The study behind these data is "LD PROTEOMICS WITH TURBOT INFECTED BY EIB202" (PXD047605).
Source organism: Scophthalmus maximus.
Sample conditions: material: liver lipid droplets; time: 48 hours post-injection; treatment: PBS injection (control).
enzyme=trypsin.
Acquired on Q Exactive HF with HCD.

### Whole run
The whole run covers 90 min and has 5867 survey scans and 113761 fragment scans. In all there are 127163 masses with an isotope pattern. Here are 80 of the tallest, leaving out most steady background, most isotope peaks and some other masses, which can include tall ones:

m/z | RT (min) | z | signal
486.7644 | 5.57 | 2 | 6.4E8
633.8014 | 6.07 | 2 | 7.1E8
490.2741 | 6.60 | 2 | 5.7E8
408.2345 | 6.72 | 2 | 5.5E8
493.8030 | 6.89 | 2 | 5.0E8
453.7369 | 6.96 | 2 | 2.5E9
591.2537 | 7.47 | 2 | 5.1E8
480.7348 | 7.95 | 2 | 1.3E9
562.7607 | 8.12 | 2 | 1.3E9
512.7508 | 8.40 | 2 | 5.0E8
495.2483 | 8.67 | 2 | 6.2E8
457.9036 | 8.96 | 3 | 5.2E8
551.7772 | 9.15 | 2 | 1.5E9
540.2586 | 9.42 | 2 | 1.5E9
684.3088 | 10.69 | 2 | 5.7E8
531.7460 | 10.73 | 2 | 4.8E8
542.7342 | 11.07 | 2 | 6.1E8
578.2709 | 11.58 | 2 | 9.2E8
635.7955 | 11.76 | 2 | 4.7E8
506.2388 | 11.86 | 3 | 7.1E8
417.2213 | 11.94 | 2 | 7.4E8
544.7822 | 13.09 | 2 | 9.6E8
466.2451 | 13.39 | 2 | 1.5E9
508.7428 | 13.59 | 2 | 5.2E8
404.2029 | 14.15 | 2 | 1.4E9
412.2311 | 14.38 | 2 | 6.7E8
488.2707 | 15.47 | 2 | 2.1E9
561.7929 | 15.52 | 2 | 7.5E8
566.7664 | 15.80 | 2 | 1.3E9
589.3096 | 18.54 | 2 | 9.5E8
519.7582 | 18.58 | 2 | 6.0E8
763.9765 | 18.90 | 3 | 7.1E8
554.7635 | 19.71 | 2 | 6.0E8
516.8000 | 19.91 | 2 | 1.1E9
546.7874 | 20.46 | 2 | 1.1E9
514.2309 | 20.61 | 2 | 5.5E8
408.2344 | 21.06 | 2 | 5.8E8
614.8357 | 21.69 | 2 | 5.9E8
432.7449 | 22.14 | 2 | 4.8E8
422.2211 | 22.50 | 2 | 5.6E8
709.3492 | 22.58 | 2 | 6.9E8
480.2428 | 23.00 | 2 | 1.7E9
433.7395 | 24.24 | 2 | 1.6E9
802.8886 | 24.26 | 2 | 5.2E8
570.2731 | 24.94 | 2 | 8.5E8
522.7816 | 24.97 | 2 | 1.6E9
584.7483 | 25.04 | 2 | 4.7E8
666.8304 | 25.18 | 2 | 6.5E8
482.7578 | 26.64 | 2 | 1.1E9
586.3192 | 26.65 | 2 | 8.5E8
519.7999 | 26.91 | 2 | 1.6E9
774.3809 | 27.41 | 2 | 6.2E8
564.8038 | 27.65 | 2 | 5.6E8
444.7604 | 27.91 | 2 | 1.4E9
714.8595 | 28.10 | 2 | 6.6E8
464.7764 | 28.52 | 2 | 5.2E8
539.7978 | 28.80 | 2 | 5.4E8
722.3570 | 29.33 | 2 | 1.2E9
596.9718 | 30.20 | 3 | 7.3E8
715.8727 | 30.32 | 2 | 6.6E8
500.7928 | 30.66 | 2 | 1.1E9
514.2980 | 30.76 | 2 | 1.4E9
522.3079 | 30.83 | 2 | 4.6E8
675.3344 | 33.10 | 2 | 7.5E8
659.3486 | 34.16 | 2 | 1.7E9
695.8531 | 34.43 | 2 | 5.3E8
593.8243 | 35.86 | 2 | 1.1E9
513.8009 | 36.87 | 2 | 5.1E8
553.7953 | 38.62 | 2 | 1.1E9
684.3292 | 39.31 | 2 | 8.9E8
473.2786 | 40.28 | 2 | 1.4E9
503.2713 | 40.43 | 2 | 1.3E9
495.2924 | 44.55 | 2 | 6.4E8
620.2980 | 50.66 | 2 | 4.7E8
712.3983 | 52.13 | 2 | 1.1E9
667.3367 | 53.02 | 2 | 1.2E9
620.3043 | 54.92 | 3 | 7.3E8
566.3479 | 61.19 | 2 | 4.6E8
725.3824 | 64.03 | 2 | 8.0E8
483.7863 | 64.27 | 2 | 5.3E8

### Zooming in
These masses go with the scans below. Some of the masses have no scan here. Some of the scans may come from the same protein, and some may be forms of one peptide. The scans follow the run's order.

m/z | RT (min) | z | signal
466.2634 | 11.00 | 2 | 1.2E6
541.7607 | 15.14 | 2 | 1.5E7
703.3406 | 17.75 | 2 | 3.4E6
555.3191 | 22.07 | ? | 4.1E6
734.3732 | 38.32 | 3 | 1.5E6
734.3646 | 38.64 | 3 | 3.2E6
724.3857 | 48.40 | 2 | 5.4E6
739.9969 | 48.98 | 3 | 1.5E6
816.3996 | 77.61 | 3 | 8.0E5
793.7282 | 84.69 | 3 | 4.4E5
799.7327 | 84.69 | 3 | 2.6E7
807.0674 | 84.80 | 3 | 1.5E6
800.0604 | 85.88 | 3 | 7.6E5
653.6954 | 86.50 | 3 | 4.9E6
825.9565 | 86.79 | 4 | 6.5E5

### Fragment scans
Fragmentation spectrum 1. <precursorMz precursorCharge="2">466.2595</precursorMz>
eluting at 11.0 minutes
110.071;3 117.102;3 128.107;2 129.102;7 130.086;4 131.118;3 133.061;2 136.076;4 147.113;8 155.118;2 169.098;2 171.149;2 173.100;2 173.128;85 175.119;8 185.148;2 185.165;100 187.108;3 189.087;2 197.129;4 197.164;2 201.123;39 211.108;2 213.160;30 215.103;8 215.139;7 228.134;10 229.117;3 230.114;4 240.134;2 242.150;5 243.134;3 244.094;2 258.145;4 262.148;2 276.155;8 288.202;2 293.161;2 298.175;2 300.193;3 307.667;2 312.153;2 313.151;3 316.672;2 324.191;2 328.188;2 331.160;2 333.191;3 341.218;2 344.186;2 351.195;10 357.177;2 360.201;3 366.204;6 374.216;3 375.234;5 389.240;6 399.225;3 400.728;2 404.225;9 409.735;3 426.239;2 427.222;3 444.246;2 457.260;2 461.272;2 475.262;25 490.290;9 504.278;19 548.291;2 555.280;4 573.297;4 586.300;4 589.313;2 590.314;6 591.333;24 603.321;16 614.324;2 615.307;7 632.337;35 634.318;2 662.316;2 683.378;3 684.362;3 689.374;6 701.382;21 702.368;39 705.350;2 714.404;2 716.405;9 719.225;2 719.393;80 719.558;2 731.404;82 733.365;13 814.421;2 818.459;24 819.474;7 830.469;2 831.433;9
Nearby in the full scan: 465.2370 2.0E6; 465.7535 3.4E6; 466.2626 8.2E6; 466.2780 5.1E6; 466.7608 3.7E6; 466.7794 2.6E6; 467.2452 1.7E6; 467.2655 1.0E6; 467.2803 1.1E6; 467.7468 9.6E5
Potential peptides:
1. TVVQESLR | fairly confident, 90%
What each peak is: 175.119 [y1]; 288.202 [y2]; 375.234 [y3]; 504.278 [y4]; 632.337 [y5]; 316.672 [y5 2+]; 731.404 [y6]; 366.204 [y6 2+]; 830.469 [y7]; 201.123 [b2]; 300.193 [b3]; 614.324 [y5-H2O]; 615.307 [y5-NH3]; 307.667 [y5-H2O 2+]; 173.128 [a2]; 457.260 [precursor-H2O 2+]; 357.177 [VQE internal]
Likely also present: LVQTTLEK, charge 2, m/z 466.28; its peaks: 147.113 [y1]; 213.160 [b2]; 276.155 [y2]; 341.218 [b3]; 389.240 [y3]; 490.290 [y4]; 591.333 [y5]; 719.393 [y6]; 818.459 [y7]

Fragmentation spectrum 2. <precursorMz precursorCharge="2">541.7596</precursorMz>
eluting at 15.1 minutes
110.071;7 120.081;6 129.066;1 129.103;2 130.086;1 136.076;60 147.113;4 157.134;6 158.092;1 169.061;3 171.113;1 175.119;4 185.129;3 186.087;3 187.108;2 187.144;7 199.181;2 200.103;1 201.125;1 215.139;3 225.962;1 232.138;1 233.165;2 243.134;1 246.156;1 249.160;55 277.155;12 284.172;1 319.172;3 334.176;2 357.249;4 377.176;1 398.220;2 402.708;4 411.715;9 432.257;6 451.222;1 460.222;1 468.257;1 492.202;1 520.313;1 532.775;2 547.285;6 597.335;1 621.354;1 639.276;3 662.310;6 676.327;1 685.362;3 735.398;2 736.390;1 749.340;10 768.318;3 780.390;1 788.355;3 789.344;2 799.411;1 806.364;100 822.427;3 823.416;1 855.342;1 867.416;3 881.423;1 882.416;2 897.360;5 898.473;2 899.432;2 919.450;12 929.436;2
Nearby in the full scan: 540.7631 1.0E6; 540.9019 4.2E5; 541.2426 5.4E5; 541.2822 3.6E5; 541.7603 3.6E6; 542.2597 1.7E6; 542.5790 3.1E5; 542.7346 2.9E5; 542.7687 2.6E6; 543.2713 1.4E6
Potential peptides:
1. YLGSDDLSGR | confident, 99%
What each peak is: 175.119 [y1]; 232.138 [y2]; 319.172 [y3]; 432.257 [y4]; 547.285 [y5]; 662.310 [y6]; 749.340 [y7]; 806.364 [y8]; 919.450 [y9]; 277.155 [b2]; 334.176 [b3]; 158.092 [y1-NH3]; 788.355 [y8-H2O]; 789.344 [y8-NH3]; 451.222 [y9-H2O 2+]; 249.160 [a2]; 171.113 [LG internal]; 201.125 [LS internal]; 136.076 [immonium Y]

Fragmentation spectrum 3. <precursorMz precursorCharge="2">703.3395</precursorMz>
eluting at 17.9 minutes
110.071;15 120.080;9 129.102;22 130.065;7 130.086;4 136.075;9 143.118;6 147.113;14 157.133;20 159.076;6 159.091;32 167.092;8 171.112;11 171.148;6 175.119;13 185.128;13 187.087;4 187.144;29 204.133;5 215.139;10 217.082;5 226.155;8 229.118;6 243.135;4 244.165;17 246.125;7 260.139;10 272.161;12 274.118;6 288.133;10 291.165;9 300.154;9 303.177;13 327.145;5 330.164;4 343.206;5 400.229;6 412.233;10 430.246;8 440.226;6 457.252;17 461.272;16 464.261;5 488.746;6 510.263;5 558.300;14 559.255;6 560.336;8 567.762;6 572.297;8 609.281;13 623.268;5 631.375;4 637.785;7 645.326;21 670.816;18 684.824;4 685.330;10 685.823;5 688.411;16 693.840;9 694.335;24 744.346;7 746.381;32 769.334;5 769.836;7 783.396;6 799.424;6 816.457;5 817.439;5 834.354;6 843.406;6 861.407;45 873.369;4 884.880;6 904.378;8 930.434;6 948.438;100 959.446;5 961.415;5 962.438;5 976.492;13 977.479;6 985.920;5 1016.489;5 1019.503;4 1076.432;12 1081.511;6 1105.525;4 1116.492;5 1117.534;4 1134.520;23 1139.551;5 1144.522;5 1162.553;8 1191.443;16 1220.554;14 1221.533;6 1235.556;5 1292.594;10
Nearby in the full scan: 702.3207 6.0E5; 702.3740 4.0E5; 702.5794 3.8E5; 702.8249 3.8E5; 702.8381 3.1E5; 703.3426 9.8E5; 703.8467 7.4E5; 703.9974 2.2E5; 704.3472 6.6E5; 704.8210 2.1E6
Potential peptides:
1. LGTWSDTSTGGPAR | confident, 99%
What each peak is: 175.119 [y1]; 343.206 [y3]; 400.229 [y4]; 457.252 [y5]; 558.300 [y6]; 645.326 [y7]; 746.381 [y8]; 861.407 [y9]; 948.438 [y10]; 1134.520 [y11]; 567.762 [y11 2+]; 1235.556 [y12]; 1292.594 [y13]; 171.112 [b2]; 272.161 [b3]; 843.406 [y9-H2O]; 930.434 [y10-H2O]; 1116.492 [y11-H2O]; 559.255 [y11-NH3 2+]; 609.281 [y12-H2O 2+]; 637.785 [y13-H2O 2+]; 440.226 [b4-H2O]; 143.118 [a2]; 244.165 [a3]; 694.335 [precursor-H2O 2+]; 159.076 [GT internal]; 217.082 [DT internal]; 246.125 [WS-CO internal]; 260.139 [TW-CO internal]; 274.118 [WS internal]; 288.133 [TW internal]; 159.091 [immonium W]

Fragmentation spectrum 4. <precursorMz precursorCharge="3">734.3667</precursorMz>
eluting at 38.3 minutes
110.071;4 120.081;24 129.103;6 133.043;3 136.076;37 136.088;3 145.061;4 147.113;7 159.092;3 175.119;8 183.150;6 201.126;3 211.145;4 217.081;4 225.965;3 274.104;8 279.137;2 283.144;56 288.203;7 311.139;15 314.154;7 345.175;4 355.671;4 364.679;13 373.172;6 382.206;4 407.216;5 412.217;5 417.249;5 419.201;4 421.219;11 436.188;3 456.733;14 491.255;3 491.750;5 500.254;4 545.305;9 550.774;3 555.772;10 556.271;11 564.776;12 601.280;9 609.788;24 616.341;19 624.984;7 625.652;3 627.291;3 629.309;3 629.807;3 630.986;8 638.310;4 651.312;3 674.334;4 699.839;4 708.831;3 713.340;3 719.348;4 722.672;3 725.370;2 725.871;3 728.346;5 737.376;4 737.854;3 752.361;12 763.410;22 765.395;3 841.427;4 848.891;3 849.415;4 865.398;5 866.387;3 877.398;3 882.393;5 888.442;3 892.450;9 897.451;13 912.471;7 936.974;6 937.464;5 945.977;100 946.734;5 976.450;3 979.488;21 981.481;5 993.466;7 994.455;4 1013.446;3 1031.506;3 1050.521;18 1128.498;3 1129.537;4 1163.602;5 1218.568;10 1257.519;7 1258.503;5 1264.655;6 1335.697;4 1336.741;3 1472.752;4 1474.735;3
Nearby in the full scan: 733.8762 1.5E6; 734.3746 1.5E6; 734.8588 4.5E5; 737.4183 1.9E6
Potential peptides:
1. YFPPSHHATLASEFAQELR | confident, 99%
What each peak is: 175.119 [y1]; 288.203 [y2]; 417.249 [y3]; 545.305 [y4]; 616.341 [y5]; 763.410 [y6]; 382.206 [y6 2+]; 892.450 [y7]; 979.488 [y8]; 1050.521 [y9]; 1163.602 [y10]; 1264.655 [y11]; 1335.697 [y12]; 1472.752 [y13]; 897.451 [y16 2+]; 945.977 [y17 2+]; 630.986 [y17 3+]; 311.139 [b2]; 866.387 [b7]; 888.442 [y16-H2O 2+]; 936.974 [y17-H2O 2+]; 937.464 [y17-NH3 2+]; 283.144 [a2]; 217.081 [SE internal]; 419.201 [PPSH internal]; 110.071 [immonium H]; 120.081 [immonium F]; 136.076 [immonium Y]

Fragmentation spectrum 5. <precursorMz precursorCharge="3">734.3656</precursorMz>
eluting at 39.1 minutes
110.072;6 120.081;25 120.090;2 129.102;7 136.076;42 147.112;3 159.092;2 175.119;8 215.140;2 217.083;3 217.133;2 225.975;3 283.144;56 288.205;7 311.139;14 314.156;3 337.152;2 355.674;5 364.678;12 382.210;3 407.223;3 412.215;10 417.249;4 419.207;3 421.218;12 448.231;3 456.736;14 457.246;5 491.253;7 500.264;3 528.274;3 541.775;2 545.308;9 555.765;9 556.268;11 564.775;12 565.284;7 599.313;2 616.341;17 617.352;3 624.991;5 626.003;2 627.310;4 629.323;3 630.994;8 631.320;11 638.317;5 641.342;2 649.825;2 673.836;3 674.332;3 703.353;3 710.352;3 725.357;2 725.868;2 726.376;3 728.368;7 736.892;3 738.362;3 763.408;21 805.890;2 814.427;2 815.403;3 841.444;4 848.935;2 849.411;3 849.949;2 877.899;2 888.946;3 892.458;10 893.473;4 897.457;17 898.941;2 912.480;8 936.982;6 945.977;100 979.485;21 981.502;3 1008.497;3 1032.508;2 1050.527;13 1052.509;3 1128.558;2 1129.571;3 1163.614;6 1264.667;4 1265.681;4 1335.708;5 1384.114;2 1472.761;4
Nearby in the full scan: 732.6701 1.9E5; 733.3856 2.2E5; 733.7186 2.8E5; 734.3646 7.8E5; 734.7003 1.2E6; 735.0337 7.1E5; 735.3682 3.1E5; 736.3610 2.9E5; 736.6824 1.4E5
The same precursor as scan 4. The peaks in common include that scan's y9, y10, y11, y12, y13, y16 2+, y17 2+ and y17 3+.
Potential peptides:
1. YFPPSHHATLASEFAQELR | confident, 99%
What each peak is: 175.119 [y1]; 288.205 [y2]; 417.249 [y3]; 545.308 [y4]; 616.341 [y5]; 763.408 [y6]; 382.210 [y6 2+]; 892.458 [y7]; 979.485 [y8]; 1050.527 [y9]; 1163.614 [y10]; 1264.667 [y11]; 1335.708 [y12]; 1472.761 [y13]; 736.892 [y13 2+]; 848.935 [y15 2+]; 897.457 [y16 2+]; 945.977 [y17 2+]; 630.994 [y17 3+]; 311.139 [b2]; 528.274 [y4-NH3]; 599.313 [y5-NH3]; 1032.508 [y9-H2O]; 888.946 [y16-NH3 2+]; 936.982 [y17-H2O 2+]; 283.144 [a2]; 728.368 [precursor-H2O 3+]; 215.140 [TL internal]; 217.083 [SE internal]; 419.207 [PPSH internal]; 556.268 [PPSHH internal]; 110.072 [immonium H]; 120.081 [immonium F]; 136.076 [immonium Y]; 1265.681 [y11 13C]

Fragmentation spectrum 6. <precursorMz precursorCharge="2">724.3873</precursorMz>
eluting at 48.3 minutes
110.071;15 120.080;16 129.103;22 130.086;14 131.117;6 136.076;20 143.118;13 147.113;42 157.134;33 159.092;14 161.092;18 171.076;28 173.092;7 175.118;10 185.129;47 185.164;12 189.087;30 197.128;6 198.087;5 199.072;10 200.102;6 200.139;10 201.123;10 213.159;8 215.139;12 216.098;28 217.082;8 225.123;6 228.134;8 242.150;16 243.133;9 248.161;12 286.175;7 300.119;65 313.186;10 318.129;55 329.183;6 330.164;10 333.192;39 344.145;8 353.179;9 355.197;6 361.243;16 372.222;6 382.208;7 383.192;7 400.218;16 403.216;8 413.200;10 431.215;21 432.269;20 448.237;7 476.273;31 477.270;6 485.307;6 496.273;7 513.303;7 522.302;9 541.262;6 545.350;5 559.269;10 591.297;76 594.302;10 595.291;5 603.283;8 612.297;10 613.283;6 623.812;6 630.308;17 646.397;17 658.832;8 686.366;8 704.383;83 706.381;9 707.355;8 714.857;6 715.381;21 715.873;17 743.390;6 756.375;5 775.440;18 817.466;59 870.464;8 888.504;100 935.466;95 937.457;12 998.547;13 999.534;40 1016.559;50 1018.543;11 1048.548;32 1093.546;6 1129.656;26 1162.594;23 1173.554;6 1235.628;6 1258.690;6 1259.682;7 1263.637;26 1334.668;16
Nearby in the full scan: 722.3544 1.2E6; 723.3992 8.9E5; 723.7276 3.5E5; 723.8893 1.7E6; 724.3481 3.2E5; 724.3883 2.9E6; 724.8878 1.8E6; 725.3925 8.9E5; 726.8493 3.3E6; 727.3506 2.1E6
Potential peptides:
1. IATNIC[Carbamidomethyl]ETIVWK | confident, 99%
What each peak is: 147.113 [y1]; 333.192 [y2]; 545.350 [y4]; 646.397 [y5]; 775.440 [y6]; 935.466 [y7]; 1048.548 [y8]; 1162.594 [y9]; 1263.637 [y10]; 1334.668 [y11]; 185.129 [b2]; 286.175 [b3]; 400.218 [b4]; 513.303 [b5]; 129.103 [y1-H2O]; 130.086 [y1-NH3]; 623.812 [y10-NH3 2+]; 658.832 [y11-H2O 2+]; 382.208 [b4-H2O]; 383.192 [b4-NH3]; 496.273 [b5-NH3]; 157.134 [a2]; 372.222 [a4]; 485.307 [a5]; 715.381 [precursor-H2O 2+]; 715.873 [precursor-NH3 2+]; 329.183 [TNI internal]; 159.092 [immonium W]

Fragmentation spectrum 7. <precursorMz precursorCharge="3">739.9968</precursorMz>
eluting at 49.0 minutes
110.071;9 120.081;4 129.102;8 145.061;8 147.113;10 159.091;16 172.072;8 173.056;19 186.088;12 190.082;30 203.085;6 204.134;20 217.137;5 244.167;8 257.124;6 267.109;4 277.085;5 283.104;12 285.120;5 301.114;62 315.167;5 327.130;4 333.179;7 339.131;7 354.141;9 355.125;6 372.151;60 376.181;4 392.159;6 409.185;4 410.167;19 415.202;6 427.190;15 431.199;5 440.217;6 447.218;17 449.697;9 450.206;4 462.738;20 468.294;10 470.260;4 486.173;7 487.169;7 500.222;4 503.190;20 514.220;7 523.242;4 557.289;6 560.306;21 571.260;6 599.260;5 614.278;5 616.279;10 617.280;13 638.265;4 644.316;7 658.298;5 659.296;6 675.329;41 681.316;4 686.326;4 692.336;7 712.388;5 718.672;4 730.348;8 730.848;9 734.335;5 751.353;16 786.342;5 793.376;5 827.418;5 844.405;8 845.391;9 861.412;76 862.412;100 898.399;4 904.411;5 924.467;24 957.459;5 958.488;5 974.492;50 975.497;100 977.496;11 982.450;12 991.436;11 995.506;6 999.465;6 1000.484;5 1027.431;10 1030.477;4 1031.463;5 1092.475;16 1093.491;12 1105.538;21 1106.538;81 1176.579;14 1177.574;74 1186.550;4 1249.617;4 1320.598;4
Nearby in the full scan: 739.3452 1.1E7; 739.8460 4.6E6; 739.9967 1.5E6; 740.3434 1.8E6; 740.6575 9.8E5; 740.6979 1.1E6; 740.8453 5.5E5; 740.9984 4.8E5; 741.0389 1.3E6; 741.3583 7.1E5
Potential peptides:
1. HEQGWLM[Oxidation]EVTSSMEHC[Carbamidomethyl]IK | fairly confident, 90%
What each peak is: 147.113 [y1]; 557.289 [y4]; 686.326 [y5]; 409.185 [y6 2+]; 904.411 [y7]; 991.436 [y8]; 1092.475 [y9]; 1320.598 [y11]; 267.109 [b2]; 638.265 [b5]; 751.353 [b6]; 376.181 [b6 2+]; 898.399 [b7]; 449.697 [b7 2+]; 1027.431 [b8]; 514.220 [b8 2+]; 614.278 [b10 2+]; 129.102 [y1-H2O]; 734.335 [b6-NH3]; 110.071 [immonium H]; 159.091 [immonium W]
Likely also present: DGQAMLWDLNEGK, charge 2, m/z 738.84; its peaks: 173.056 [b2]; 204.134 [y2]; 301.114 [b3]; 333.179 [y3]; 372.151 [b4]; 447.218 [y4]; 503.190 [b5]; 560.306 [y5]; 616.279 [b6]; 675.329 [y6]; 861.412 [y7]; 974.492 [y8]; 1105.538 [y9]; 1176.579 [y10]

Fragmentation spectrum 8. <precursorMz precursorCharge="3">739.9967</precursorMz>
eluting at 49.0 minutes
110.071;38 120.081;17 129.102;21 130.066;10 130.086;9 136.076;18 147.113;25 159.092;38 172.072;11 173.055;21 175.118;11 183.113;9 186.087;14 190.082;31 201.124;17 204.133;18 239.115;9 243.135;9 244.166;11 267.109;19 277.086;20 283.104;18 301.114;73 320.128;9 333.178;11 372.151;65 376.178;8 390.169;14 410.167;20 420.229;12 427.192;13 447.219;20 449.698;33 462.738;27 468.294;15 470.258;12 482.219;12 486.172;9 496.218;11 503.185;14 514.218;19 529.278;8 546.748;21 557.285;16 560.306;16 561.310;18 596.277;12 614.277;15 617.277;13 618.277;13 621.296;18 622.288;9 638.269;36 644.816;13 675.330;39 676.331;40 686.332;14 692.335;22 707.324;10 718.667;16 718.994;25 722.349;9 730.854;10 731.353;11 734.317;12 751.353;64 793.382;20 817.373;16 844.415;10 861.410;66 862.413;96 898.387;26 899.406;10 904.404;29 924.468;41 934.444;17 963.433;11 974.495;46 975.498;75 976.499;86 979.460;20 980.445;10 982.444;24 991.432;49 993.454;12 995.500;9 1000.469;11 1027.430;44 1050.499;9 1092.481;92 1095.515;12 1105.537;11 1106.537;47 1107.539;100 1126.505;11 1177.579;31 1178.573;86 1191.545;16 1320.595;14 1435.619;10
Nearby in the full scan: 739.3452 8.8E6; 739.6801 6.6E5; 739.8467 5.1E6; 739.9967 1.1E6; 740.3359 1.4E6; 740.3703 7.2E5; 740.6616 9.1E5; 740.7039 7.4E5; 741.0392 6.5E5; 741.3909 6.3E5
The same precursor as scan 7 and at about the same time. Recurring here: that scan's b10 2+, y1, y4, y5, y7, y8, y9 and y11.
Potential peptides:
1. HEQGWLM[Oxidation]EVTSSMEHC[Carbamidomethyl]IK | confident, 99%
What each peak is: 147.113 [y1]; 420.229 [y3]; 557.285 [y4]; 686.332 [y5]; 817.373 [y6]; 904.404 [y7]; 991.432 [y8]; 496.218 [y8 2+]; 1092.481 [y9]; 546.748 [y9 2+]; 1191.545 [y10]; 596.277 [y10 2+]; 1320.595 [y11]; 734.317 [y12 2+]; 267.109 [b2]; 638.269 [b5]; 751.353 [b6]; 376.178 [b6 2+]; 898.387 [b7]; 449.698 [b7 2+]; 1027.430 [b8]; 514.218 [b8 2+]; 1126.505 [b9]; 614.277 [b10 2+]; 129.102 [y1-H2O]; 130.086 [y1-NH3]; 963.433 [b8-CH4SO]; 239.115 [a2]; 718.667 [precursor-CH4SO 3+]; 390.169 [LM[Oxidation]E internal]; 110.071 [immonium H]; 159.092 [immonium W]
Likely also present: DGQAMLWDLNEGK, charge 2, m/z 738.84; its peaks: 173.055 [b2]; 204.133 [y2]; 301.114 [b3]; 333.178 [y3]; 372.151 [b4]; 447.219 [y4]; 560.306 [y5]; 675.330 [y6]; 861.410 [y7]; 974.495 [y8]; 1105.537 [y9]

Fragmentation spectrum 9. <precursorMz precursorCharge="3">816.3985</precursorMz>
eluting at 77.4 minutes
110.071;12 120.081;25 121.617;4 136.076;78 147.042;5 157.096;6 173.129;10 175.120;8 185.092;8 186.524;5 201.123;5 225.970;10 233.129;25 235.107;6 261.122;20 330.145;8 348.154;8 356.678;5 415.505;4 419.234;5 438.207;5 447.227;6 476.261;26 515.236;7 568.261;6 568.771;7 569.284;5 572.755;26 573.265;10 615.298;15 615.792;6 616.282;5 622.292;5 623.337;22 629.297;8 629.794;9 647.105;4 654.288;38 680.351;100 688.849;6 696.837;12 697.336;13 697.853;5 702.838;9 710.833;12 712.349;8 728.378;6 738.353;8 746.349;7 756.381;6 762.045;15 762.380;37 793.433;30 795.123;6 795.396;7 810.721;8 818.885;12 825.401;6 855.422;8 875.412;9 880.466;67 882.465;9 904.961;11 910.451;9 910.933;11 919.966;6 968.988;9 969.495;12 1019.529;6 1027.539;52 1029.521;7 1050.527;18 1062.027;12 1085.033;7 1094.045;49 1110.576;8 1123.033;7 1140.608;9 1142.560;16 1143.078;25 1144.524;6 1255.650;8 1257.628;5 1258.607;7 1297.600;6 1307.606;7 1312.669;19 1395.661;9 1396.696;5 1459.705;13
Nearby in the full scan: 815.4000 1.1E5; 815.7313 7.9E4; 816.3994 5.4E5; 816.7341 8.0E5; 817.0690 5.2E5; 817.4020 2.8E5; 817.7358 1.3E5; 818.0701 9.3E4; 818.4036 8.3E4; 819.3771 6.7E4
Potential peptides:
1. YPSYVQHIM[Oxidation]GDIFSLGFGPFR | confident, 99%
What each peak is: 175.120 [y1]; 419.234 [y3]; 476.261 [y4]; 623.337 [y5]; 680.351 [y6]; 793.433 [y7]; 880.466 [y8]; 1027.539 [y9]; 1140.608 [y10]; 1255.650 [y11]; 1312.669 [y12]; 1459.705 [y13]; 855.422 [y15 2+]; 968.988 [y17 2+]; 1050.527 [y18 2+]; 1094.045 [y19 2+]; 1142.560 [y20 2+]; 762.045 [y20 3+]; 261.122 [b2]; 348.154 [b3]; 738.353 [b6]; 875.412 [b7]; 438.207 [b7 2+]; 568.261 [b9 2+]; 654.288 [b11 2+]; 710.833 [b12 2+]; 910.451 [y16-H2O 2+]; 910.933 [y16-NH3 2+]; 1085.033 [y19-H2O 2+]; 330.145 [b3-H2O]; 818.885 [b14-H2O 2+]; 233.129 [a2]; 810.721 [precursor-NH3 3+]; 157.096 [PS-CO internal]; 173.129 [SL-CO internal]; 185.092 [PS internal]; 201.123 [SL internal]; 235.107 [FS internal]; 447.227 [PSYV internal]; 110.071 [immonium H]; 120.081 [immonium F]; 136.076 [immonium Y]; 762.380 [y20 3+ 13C]; 969.495 [y17 2+ 13C]

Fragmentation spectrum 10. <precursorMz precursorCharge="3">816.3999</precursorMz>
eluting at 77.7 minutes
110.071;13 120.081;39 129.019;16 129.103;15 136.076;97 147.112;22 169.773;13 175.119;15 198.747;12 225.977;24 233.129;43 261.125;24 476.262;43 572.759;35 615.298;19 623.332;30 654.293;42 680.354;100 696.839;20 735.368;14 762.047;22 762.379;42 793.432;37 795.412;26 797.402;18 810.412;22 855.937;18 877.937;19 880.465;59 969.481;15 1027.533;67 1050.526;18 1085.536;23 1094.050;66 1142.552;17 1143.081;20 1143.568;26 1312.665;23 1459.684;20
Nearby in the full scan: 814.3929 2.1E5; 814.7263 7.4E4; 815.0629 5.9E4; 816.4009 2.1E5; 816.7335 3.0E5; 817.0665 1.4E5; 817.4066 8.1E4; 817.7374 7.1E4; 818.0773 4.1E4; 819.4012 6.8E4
Same precursor as scan 9 and at about the same time. The peaks in common include scan 9's y8, y9, y12, y13, y18 2+, y19 2+, y20 2+ and y20 3+.
Potential peptides:
1. YPSYVQHIM[Oxidation]GDIFSLGFGPFR | confident, 99%
What each peak is: 175.119 [y1]; 476.262 [y4]; 623.332 [y5]; 680.354 [y6]; 793.432 [y7]; 880.465 [y8]; 1027.533 [y9]; 1312.665 [y12]; 1459.684 [y13]; 1050.526 [y18 2+]; 1094.050 [y19 2+]; 1142.552 [y20 2+]; 762.047 [y20 3+]; 261.125 [b2]; 654.293 [b11 2+]; 1085.536 [y19-NH3 2+]; 233.129 [a2]; 810.412 [precursor-H2O 3+]; 110.071 [immonium H]; 120.081 [immonium F]; 136.076 [immonium Y]; 762.379 [y20 3+ 13C]

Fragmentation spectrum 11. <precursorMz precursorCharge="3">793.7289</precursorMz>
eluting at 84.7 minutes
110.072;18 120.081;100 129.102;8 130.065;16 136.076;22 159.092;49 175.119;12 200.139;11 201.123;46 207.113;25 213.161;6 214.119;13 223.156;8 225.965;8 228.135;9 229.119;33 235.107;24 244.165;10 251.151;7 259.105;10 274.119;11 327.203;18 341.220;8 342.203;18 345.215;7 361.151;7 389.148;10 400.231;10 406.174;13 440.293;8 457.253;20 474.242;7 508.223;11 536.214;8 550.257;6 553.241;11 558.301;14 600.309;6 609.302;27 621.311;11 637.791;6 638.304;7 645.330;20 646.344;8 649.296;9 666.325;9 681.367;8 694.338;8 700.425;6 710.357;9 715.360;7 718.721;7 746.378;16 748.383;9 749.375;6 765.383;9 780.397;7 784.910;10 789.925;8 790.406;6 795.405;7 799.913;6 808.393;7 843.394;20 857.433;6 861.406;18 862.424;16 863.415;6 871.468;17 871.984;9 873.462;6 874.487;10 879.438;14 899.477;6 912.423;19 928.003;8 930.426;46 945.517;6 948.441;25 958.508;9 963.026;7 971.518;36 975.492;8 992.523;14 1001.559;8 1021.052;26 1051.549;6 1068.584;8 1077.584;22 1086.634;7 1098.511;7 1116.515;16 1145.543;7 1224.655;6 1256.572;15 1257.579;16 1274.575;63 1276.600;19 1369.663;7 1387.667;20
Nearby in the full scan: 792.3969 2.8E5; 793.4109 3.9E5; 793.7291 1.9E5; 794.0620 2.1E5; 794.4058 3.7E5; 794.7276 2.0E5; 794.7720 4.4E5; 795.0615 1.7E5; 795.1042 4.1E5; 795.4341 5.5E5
Potential peptides: no confident match

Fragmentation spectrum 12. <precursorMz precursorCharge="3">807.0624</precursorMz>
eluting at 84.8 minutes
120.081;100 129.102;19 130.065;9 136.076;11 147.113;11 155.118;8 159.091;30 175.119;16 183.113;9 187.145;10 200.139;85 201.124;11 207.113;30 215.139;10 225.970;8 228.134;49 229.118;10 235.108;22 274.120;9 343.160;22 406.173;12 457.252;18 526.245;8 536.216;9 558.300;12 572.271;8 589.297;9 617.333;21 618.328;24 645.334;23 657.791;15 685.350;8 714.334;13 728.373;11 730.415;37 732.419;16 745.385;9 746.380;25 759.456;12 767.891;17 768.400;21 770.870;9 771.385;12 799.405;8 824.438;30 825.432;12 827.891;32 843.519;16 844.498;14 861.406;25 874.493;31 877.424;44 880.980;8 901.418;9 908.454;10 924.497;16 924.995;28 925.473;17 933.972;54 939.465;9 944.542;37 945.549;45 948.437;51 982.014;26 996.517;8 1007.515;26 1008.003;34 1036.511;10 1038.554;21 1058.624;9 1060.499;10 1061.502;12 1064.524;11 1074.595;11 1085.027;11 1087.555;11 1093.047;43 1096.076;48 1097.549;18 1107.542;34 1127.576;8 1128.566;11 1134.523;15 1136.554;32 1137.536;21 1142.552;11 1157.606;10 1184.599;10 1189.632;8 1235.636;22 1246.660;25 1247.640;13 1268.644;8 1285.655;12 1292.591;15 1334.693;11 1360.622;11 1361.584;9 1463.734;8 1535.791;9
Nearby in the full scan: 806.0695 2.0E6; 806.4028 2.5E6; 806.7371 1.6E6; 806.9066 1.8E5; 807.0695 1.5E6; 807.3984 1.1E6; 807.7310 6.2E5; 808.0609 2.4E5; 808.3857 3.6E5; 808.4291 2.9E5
Potential peptides: no peptide assigned

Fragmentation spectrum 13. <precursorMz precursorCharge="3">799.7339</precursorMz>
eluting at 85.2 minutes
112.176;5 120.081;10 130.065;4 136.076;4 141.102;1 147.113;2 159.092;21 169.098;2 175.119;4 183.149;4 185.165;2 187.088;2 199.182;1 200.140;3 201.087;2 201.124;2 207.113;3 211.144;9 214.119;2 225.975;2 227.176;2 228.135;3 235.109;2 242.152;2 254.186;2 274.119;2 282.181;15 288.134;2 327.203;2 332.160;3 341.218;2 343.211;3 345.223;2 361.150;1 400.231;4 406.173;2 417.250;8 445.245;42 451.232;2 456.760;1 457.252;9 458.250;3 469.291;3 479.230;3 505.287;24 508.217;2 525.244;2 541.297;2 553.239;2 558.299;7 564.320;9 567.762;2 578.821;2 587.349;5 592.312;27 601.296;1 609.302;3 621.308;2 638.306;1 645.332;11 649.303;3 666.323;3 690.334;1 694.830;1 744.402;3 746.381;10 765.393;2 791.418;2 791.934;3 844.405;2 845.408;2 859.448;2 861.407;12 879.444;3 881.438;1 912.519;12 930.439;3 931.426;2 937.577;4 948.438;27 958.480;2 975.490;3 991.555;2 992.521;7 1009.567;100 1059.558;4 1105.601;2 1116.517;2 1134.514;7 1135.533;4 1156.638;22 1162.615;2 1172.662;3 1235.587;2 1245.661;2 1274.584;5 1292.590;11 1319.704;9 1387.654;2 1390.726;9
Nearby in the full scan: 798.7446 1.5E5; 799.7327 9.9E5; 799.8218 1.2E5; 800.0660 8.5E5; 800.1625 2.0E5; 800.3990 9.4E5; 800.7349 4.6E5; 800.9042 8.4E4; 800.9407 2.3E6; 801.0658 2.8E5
Relative to scan 3, this peptide measures about 991.52 Da heavier. Shared peaks include that scan's y6, y7, y8, y9, y10, y11, y11 2+ and y13.
Potential peptides:
1. FSGNFLVNLLGTWSDTSTGGPAR | confident, 99%
What each peak is: 175.119 [y1]; 343.211 [y3]; 400.231 [y4]; 457.252 [y5]; 558.299 [y6]; 645.332 [y7]; 746.381 [y8]; 861.407 [y9]; 948.438 [y10]; 1134.514 [y11]; 567.762 [y11 2+]; 1292.590 [y13]; 235.109 [b2]; 406.173 [b4]; 553.239 [b5]; 666.323 [b6]; 765.393 [b7]; 879.444 [b8]; 992.521 [b9]; 1105.601 [b10]; 1116.517 [y11-H2O]; 1274.584 [y13-H2O]; 1387.654 [y14-H2O]; 694.830 [y14-NH3 2+]; 274.119 [b3-H2O]; 649.303 [b6-NH3]; 975.490 [b9-NH3]; 1245.661 [b12-H2O]; 207.113 [a2]; 525.244 [a5]; 327.203 [LVN internal]; 341.218 [NLL internal]; 120.081 [immonium F]; 159.092 [immonium W]

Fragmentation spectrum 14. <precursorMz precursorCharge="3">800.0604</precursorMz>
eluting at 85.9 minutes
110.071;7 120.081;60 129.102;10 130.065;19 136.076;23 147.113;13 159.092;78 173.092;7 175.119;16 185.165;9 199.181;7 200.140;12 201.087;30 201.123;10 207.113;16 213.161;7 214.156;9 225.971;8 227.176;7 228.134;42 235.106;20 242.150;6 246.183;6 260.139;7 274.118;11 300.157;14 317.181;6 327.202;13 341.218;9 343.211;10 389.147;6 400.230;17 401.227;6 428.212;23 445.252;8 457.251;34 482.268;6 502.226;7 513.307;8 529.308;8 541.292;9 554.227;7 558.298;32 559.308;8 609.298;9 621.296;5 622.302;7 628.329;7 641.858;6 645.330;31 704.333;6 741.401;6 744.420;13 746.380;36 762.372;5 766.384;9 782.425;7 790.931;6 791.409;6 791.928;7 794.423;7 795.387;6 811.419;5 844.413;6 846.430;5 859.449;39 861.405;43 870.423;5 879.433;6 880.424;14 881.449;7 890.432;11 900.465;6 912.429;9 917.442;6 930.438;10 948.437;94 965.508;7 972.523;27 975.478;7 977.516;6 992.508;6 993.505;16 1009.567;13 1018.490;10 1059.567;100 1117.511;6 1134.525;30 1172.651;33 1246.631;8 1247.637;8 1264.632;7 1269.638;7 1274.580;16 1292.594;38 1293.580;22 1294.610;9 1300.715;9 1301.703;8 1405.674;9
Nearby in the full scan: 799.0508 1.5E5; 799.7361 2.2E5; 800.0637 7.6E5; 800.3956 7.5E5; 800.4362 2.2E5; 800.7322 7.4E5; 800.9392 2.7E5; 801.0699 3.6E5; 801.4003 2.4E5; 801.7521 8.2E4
Relative to scan 13, the neutral mass is about 0.98 Da heavier. Recurring here: that scan's y5, y6, y7, y8, y9, y10, y11 and y13. Shifted by that mass: scan 13's b5 to 554.227, b7 to 766.384, b8 to 880.424, b9 to 993.505.
Potential peptides:
1. FSGN[Deamidated]FLVNLLGTWSDTSTGGPAR | fairly confident, 95%
What each peak is: 175.119 [y1]; 343.211 [y3]; 400.230 [y4]; 457.251 [y5]; 558.298 [y6]; 645.330 [y7]; 746.380 [y8]; 861.405 [y9]; 948.437 [y10]; 1134.525 [y11]; 1292.594 [y13]; 1405.674 [y14]; 235.106 [b2]; 554.227 [b5]; 766.384 [b7]; 880.424 [b8]; 993.505 [b9]; 1264.632 [b12]; 930.438 [y10-H2O]; 1117.511 [y11-NH3]; 1274.580 [y13-H2O]; 274.118 [b3-H2O]; 389.147 [b4-H2O]; 975.478 [b9-H2O]; 1246.631 [b12-H2O]; 1247.637 [b12-NH3]; 207.113 [a2]; 965.508 [a9]; 185.165 [LV-CO internal]; 199.181 [LL-CO internal]; 200.140 [NL-CO internal]; 213.161 [LV internal]; 227.176 [LL internal]; 228.134 [NL internal]; 327.202 [LVN internal]; 341.218 [NLL internal]; 120.081 [immonium F]; 159.092 [immonium W]

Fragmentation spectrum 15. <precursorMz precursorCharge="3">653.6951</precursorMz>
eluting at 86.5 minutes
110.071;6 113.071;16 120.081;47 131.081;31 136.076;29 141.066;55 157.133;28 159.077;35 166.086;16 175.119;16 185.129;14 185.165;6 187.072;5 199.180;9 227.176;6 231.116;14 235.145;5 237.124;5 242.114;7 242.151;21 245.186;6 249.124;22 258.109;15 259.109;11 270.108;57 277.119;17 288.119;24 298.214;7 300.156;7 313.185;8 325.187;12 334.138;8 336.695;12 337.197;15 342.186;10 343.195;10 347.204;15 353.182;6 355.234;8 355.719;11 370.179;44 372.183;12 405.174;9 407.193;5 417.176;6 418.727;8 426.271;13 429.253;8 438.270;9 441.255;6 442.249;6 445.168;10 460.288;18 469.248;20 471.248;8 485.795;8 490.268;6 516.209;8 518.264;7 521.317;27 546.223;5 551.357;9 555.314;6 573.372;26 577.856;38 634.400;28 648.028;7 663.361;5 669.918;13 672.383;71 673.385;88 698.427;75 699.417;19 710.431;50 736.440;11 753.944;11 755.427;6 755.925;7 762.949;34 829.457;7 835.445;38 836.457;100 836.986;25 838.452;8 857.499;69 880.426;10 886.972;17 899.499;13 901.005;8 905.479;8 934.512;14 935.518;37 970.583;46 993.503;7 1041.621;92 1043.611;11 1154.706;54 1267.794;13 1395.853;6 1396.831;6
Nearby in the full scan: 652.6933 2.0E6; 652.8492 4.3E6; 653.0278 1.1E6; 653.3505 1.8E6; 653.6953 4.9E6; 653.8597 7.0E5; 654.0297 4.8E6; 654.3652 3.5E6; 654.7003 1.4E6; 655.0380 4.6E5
Potential peptides:
1. GTEFEGAIIALFHLIATR | tentative, 50%
2. GTEFEGAIIALFHLLATR | tentative, 50%
These differ only by I and L, which have the same mass.
What each peak is under the best match: 175.119 [y1]; 347.204 [y3]; 460.288 [y4]; 573.372 [y5]; 710.431 [y6]; 355.719 [y6 2+]; 857.499 [y7]; 429.253 [y7 2+]; 970.583 [y8]; 485.795 [y8 2+]; 1041.621 [y9]; 521.317 [y9 2+]; 1154.706 [y10]; 577.856 [y10 2+]; 1267.794 [y11]; 634.400 [y11 2+]; 669.918 [y12 2+]; 1395.853 [y13]; 698.427 [y13 2+]; 762.949 [y14 2+]; 901.005 [y16 2+]; 159.077 [b2]; 288.119 [b3]; 753.944 [y14-H2O 2+]; 141.066 [b2-H2O]; 270.108 [b3-H2O]; 417.176 [b4-H2O]; 546.223 [b5-H2O]; 131.081 [a2]; 157.133 [AI-CO internal]; 185.129 [AI internal]; 187.072 [EG internal]; 199.180 [II-CO internal]; 227.176 [II internal]; 242.151 [GAI internal]; 249.124 [EF-CO internal]; 258.109 [EGA internal]; 259.109 [EF-H2O internal]; 277.119 [EF internal]; 298.214 [AII internal]; 334.138 [FEG internal]; 355.234 [GAII internal]; 405.174 [FEGA internal]; 110.071 [immonium H]; 120.081 [immonium F]

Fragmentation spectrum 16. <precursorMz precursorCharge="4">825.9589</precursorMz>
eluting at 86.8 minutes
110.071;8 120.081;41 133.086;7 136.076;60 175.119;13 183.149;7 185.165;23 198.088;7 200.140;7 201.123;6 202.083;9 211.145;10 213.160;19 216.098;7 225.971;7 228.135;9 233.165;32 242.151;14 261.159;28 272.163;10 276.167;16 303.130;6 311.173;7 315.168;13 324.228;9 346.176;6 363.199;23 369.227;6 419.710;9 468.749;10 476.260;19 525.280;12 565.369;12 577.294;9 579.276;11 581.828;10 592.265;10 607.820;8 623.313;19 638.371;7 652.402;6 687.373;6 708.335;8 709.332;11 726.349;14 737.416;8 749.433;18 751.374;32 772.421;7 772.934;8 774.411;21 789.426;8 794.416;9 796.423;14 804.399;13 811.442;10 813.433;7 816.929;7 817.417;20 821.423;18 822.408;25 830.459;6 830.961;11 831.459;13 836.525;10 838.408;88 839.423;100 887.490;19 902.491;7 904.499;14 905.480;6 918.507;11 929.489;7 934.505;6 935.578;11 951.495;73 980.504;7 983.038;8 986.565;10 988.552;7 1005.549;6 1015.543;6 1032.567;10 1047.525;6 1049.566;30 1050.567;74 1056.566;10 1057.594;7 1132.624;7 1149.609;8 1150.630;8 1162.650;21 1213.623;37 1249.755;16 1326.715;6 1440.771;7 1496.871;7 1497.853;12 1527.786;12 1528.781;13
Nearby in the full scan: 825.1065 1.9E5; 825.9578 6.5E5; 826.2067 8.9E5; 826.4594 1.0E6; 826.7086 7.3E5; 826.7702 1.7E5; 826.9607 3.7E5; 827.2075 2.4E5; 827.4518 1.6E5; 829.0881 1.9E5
Potential peptides:
1. LFYTSNIPIILQSALVSNLYVISQM[Oxidation]LSTR | fairly confident, 90%
What each peak is: 175.119 [y1]; 276.167 [y2]; 363.199 [y3]; 623.313 [y5]; 751.374 [y6]; 838.408 [y7]; 419.710 [y7 2+]; 951.495 [y8]; 1050.567 [y9]; 1213.623 [y10]; 1326.715 [y11]; 1440.771 [y12]; 1527.786 [y13]; 261.159 [b2]; 525.280 [b4]; 726.349 [b6]; 839.423 [b7]; 1049.566 [b9]; 1162.650 [b10]; 346.176 [y3-NH3]; 774.411 [y7-CH4SO]; 887.490 [y8-CH4SO]; 986.565 [y9-CH4SO]; 1032.567 [y9-H2O]; 708.335 [b6-H2O]; 709.332 [b6-NH3]; 821.423 [b7-H2O]; 822.408 [b7-NH3]; 233.165 [a2]; 811.442 [a7]; 183.149 [IP-CO internal]; 185.165 [LV-CO internal]; 198.088 [QS-H2O internal]; 200.140 [NI-CO internal]; 201.123 [IS internal]; 202.083 [SN internal]; 211.145 [IP internal]; 213.160 [LV internal]; 216.098 [QS internal]; 228.135 [NI internal]; 242.151 [LQ internal]; 272.163 [SAL internal]; 303.130 [TSN internal]; 315.168 [SNI internal]; 324.228 [IPI internal]; 565.369 [PIILQ internal]; 652.402 [PIILQS internal]; 120.081 [immonium F]; 136.076 [immonium Y]; 1528.781 [y13 13C]

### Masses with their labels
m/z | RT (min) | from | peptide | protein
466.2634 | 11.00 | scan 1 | TVVQESLR | Protein transport protein SEC61 subunit alpha (A0A6A4SLM3)
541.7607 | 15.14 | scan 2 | YLGSDDLSGR | Protein transport protein SEC61 subunit alpha (A0A6A4SLM3)
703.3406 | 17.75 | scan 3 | LGTWSDTSTGGPAR | Protein transport protein SEC61 subunit alpha (A0A6A4SLM3)
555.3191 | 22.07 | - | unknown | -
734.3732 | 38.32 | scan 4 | YFPPSHHATLASEFAQELR | Protein transport protein SEC61 subunit alpha (A0A6A4SLM3)
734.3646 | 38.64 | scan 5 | YFPPSHHATLASEFAQELR | Protein transport protein SEC61 subunit alpha (A0A6A4SLM3)
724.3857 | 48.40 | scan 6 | IATNIC[Carbamidomethyl]ETIVWK | Protein transport protein SEC61 subunit alpha (A0A6A4SLM3)
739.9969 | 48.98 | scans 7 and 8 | HEQGWLM[Oxidation]EVTSSMEHC[Carbamidomethyl]IK | Protein transport protein SEC61 subunit alpha (A0A6A4SLM3)
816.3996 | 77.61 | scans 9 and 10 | YPSYVQHIM[Oxidation]GDIFSLGFGPFR | Protein transport protein SEC61 subunit alpha (A0A6A4SLM3)
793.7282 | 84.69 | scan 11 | unknown | -
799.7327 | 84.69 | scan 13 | FSGNFLVNLLGTWSDTSTGGPAR | Protein transport protein SEC61 subunit alpha (A0A6A4SLM3)
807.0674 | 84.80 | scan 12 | unknown | -
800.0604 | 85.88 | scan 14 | FSGN[Deamidated]FLVNLLGTWSDTSTGGPAR | Protein transport protein SEC61 subunit alpha (A0A6A4SLM3)
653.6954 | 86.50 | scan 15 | GTEFEGAIIALFHLIATR (I or L uncertain) | Protein transport protein SEC61 subunit alpha (A0A6A4SLM3)
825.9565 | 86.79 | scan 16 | LFYTSNIPIILQSALVSNLYVISQM[Oxidation]LSTR | Protein transport protein SEC61 subunit alpha (A0A6A4SLM3)

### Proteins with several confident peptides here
- Scans 1, 2, 3, 4, 5, 6, 7, 8, 9, 10, 13, 14, 15 and 16: 10 peptides of Protein transport protein SEC61 subunit alpha (F2P81_012741, A0A6A4SLM3). These scans cover residues 130-141, 153-170, 230-281, 423-441, 605-614, 653-670, 763-770 and 816-836 of its 1061 residues.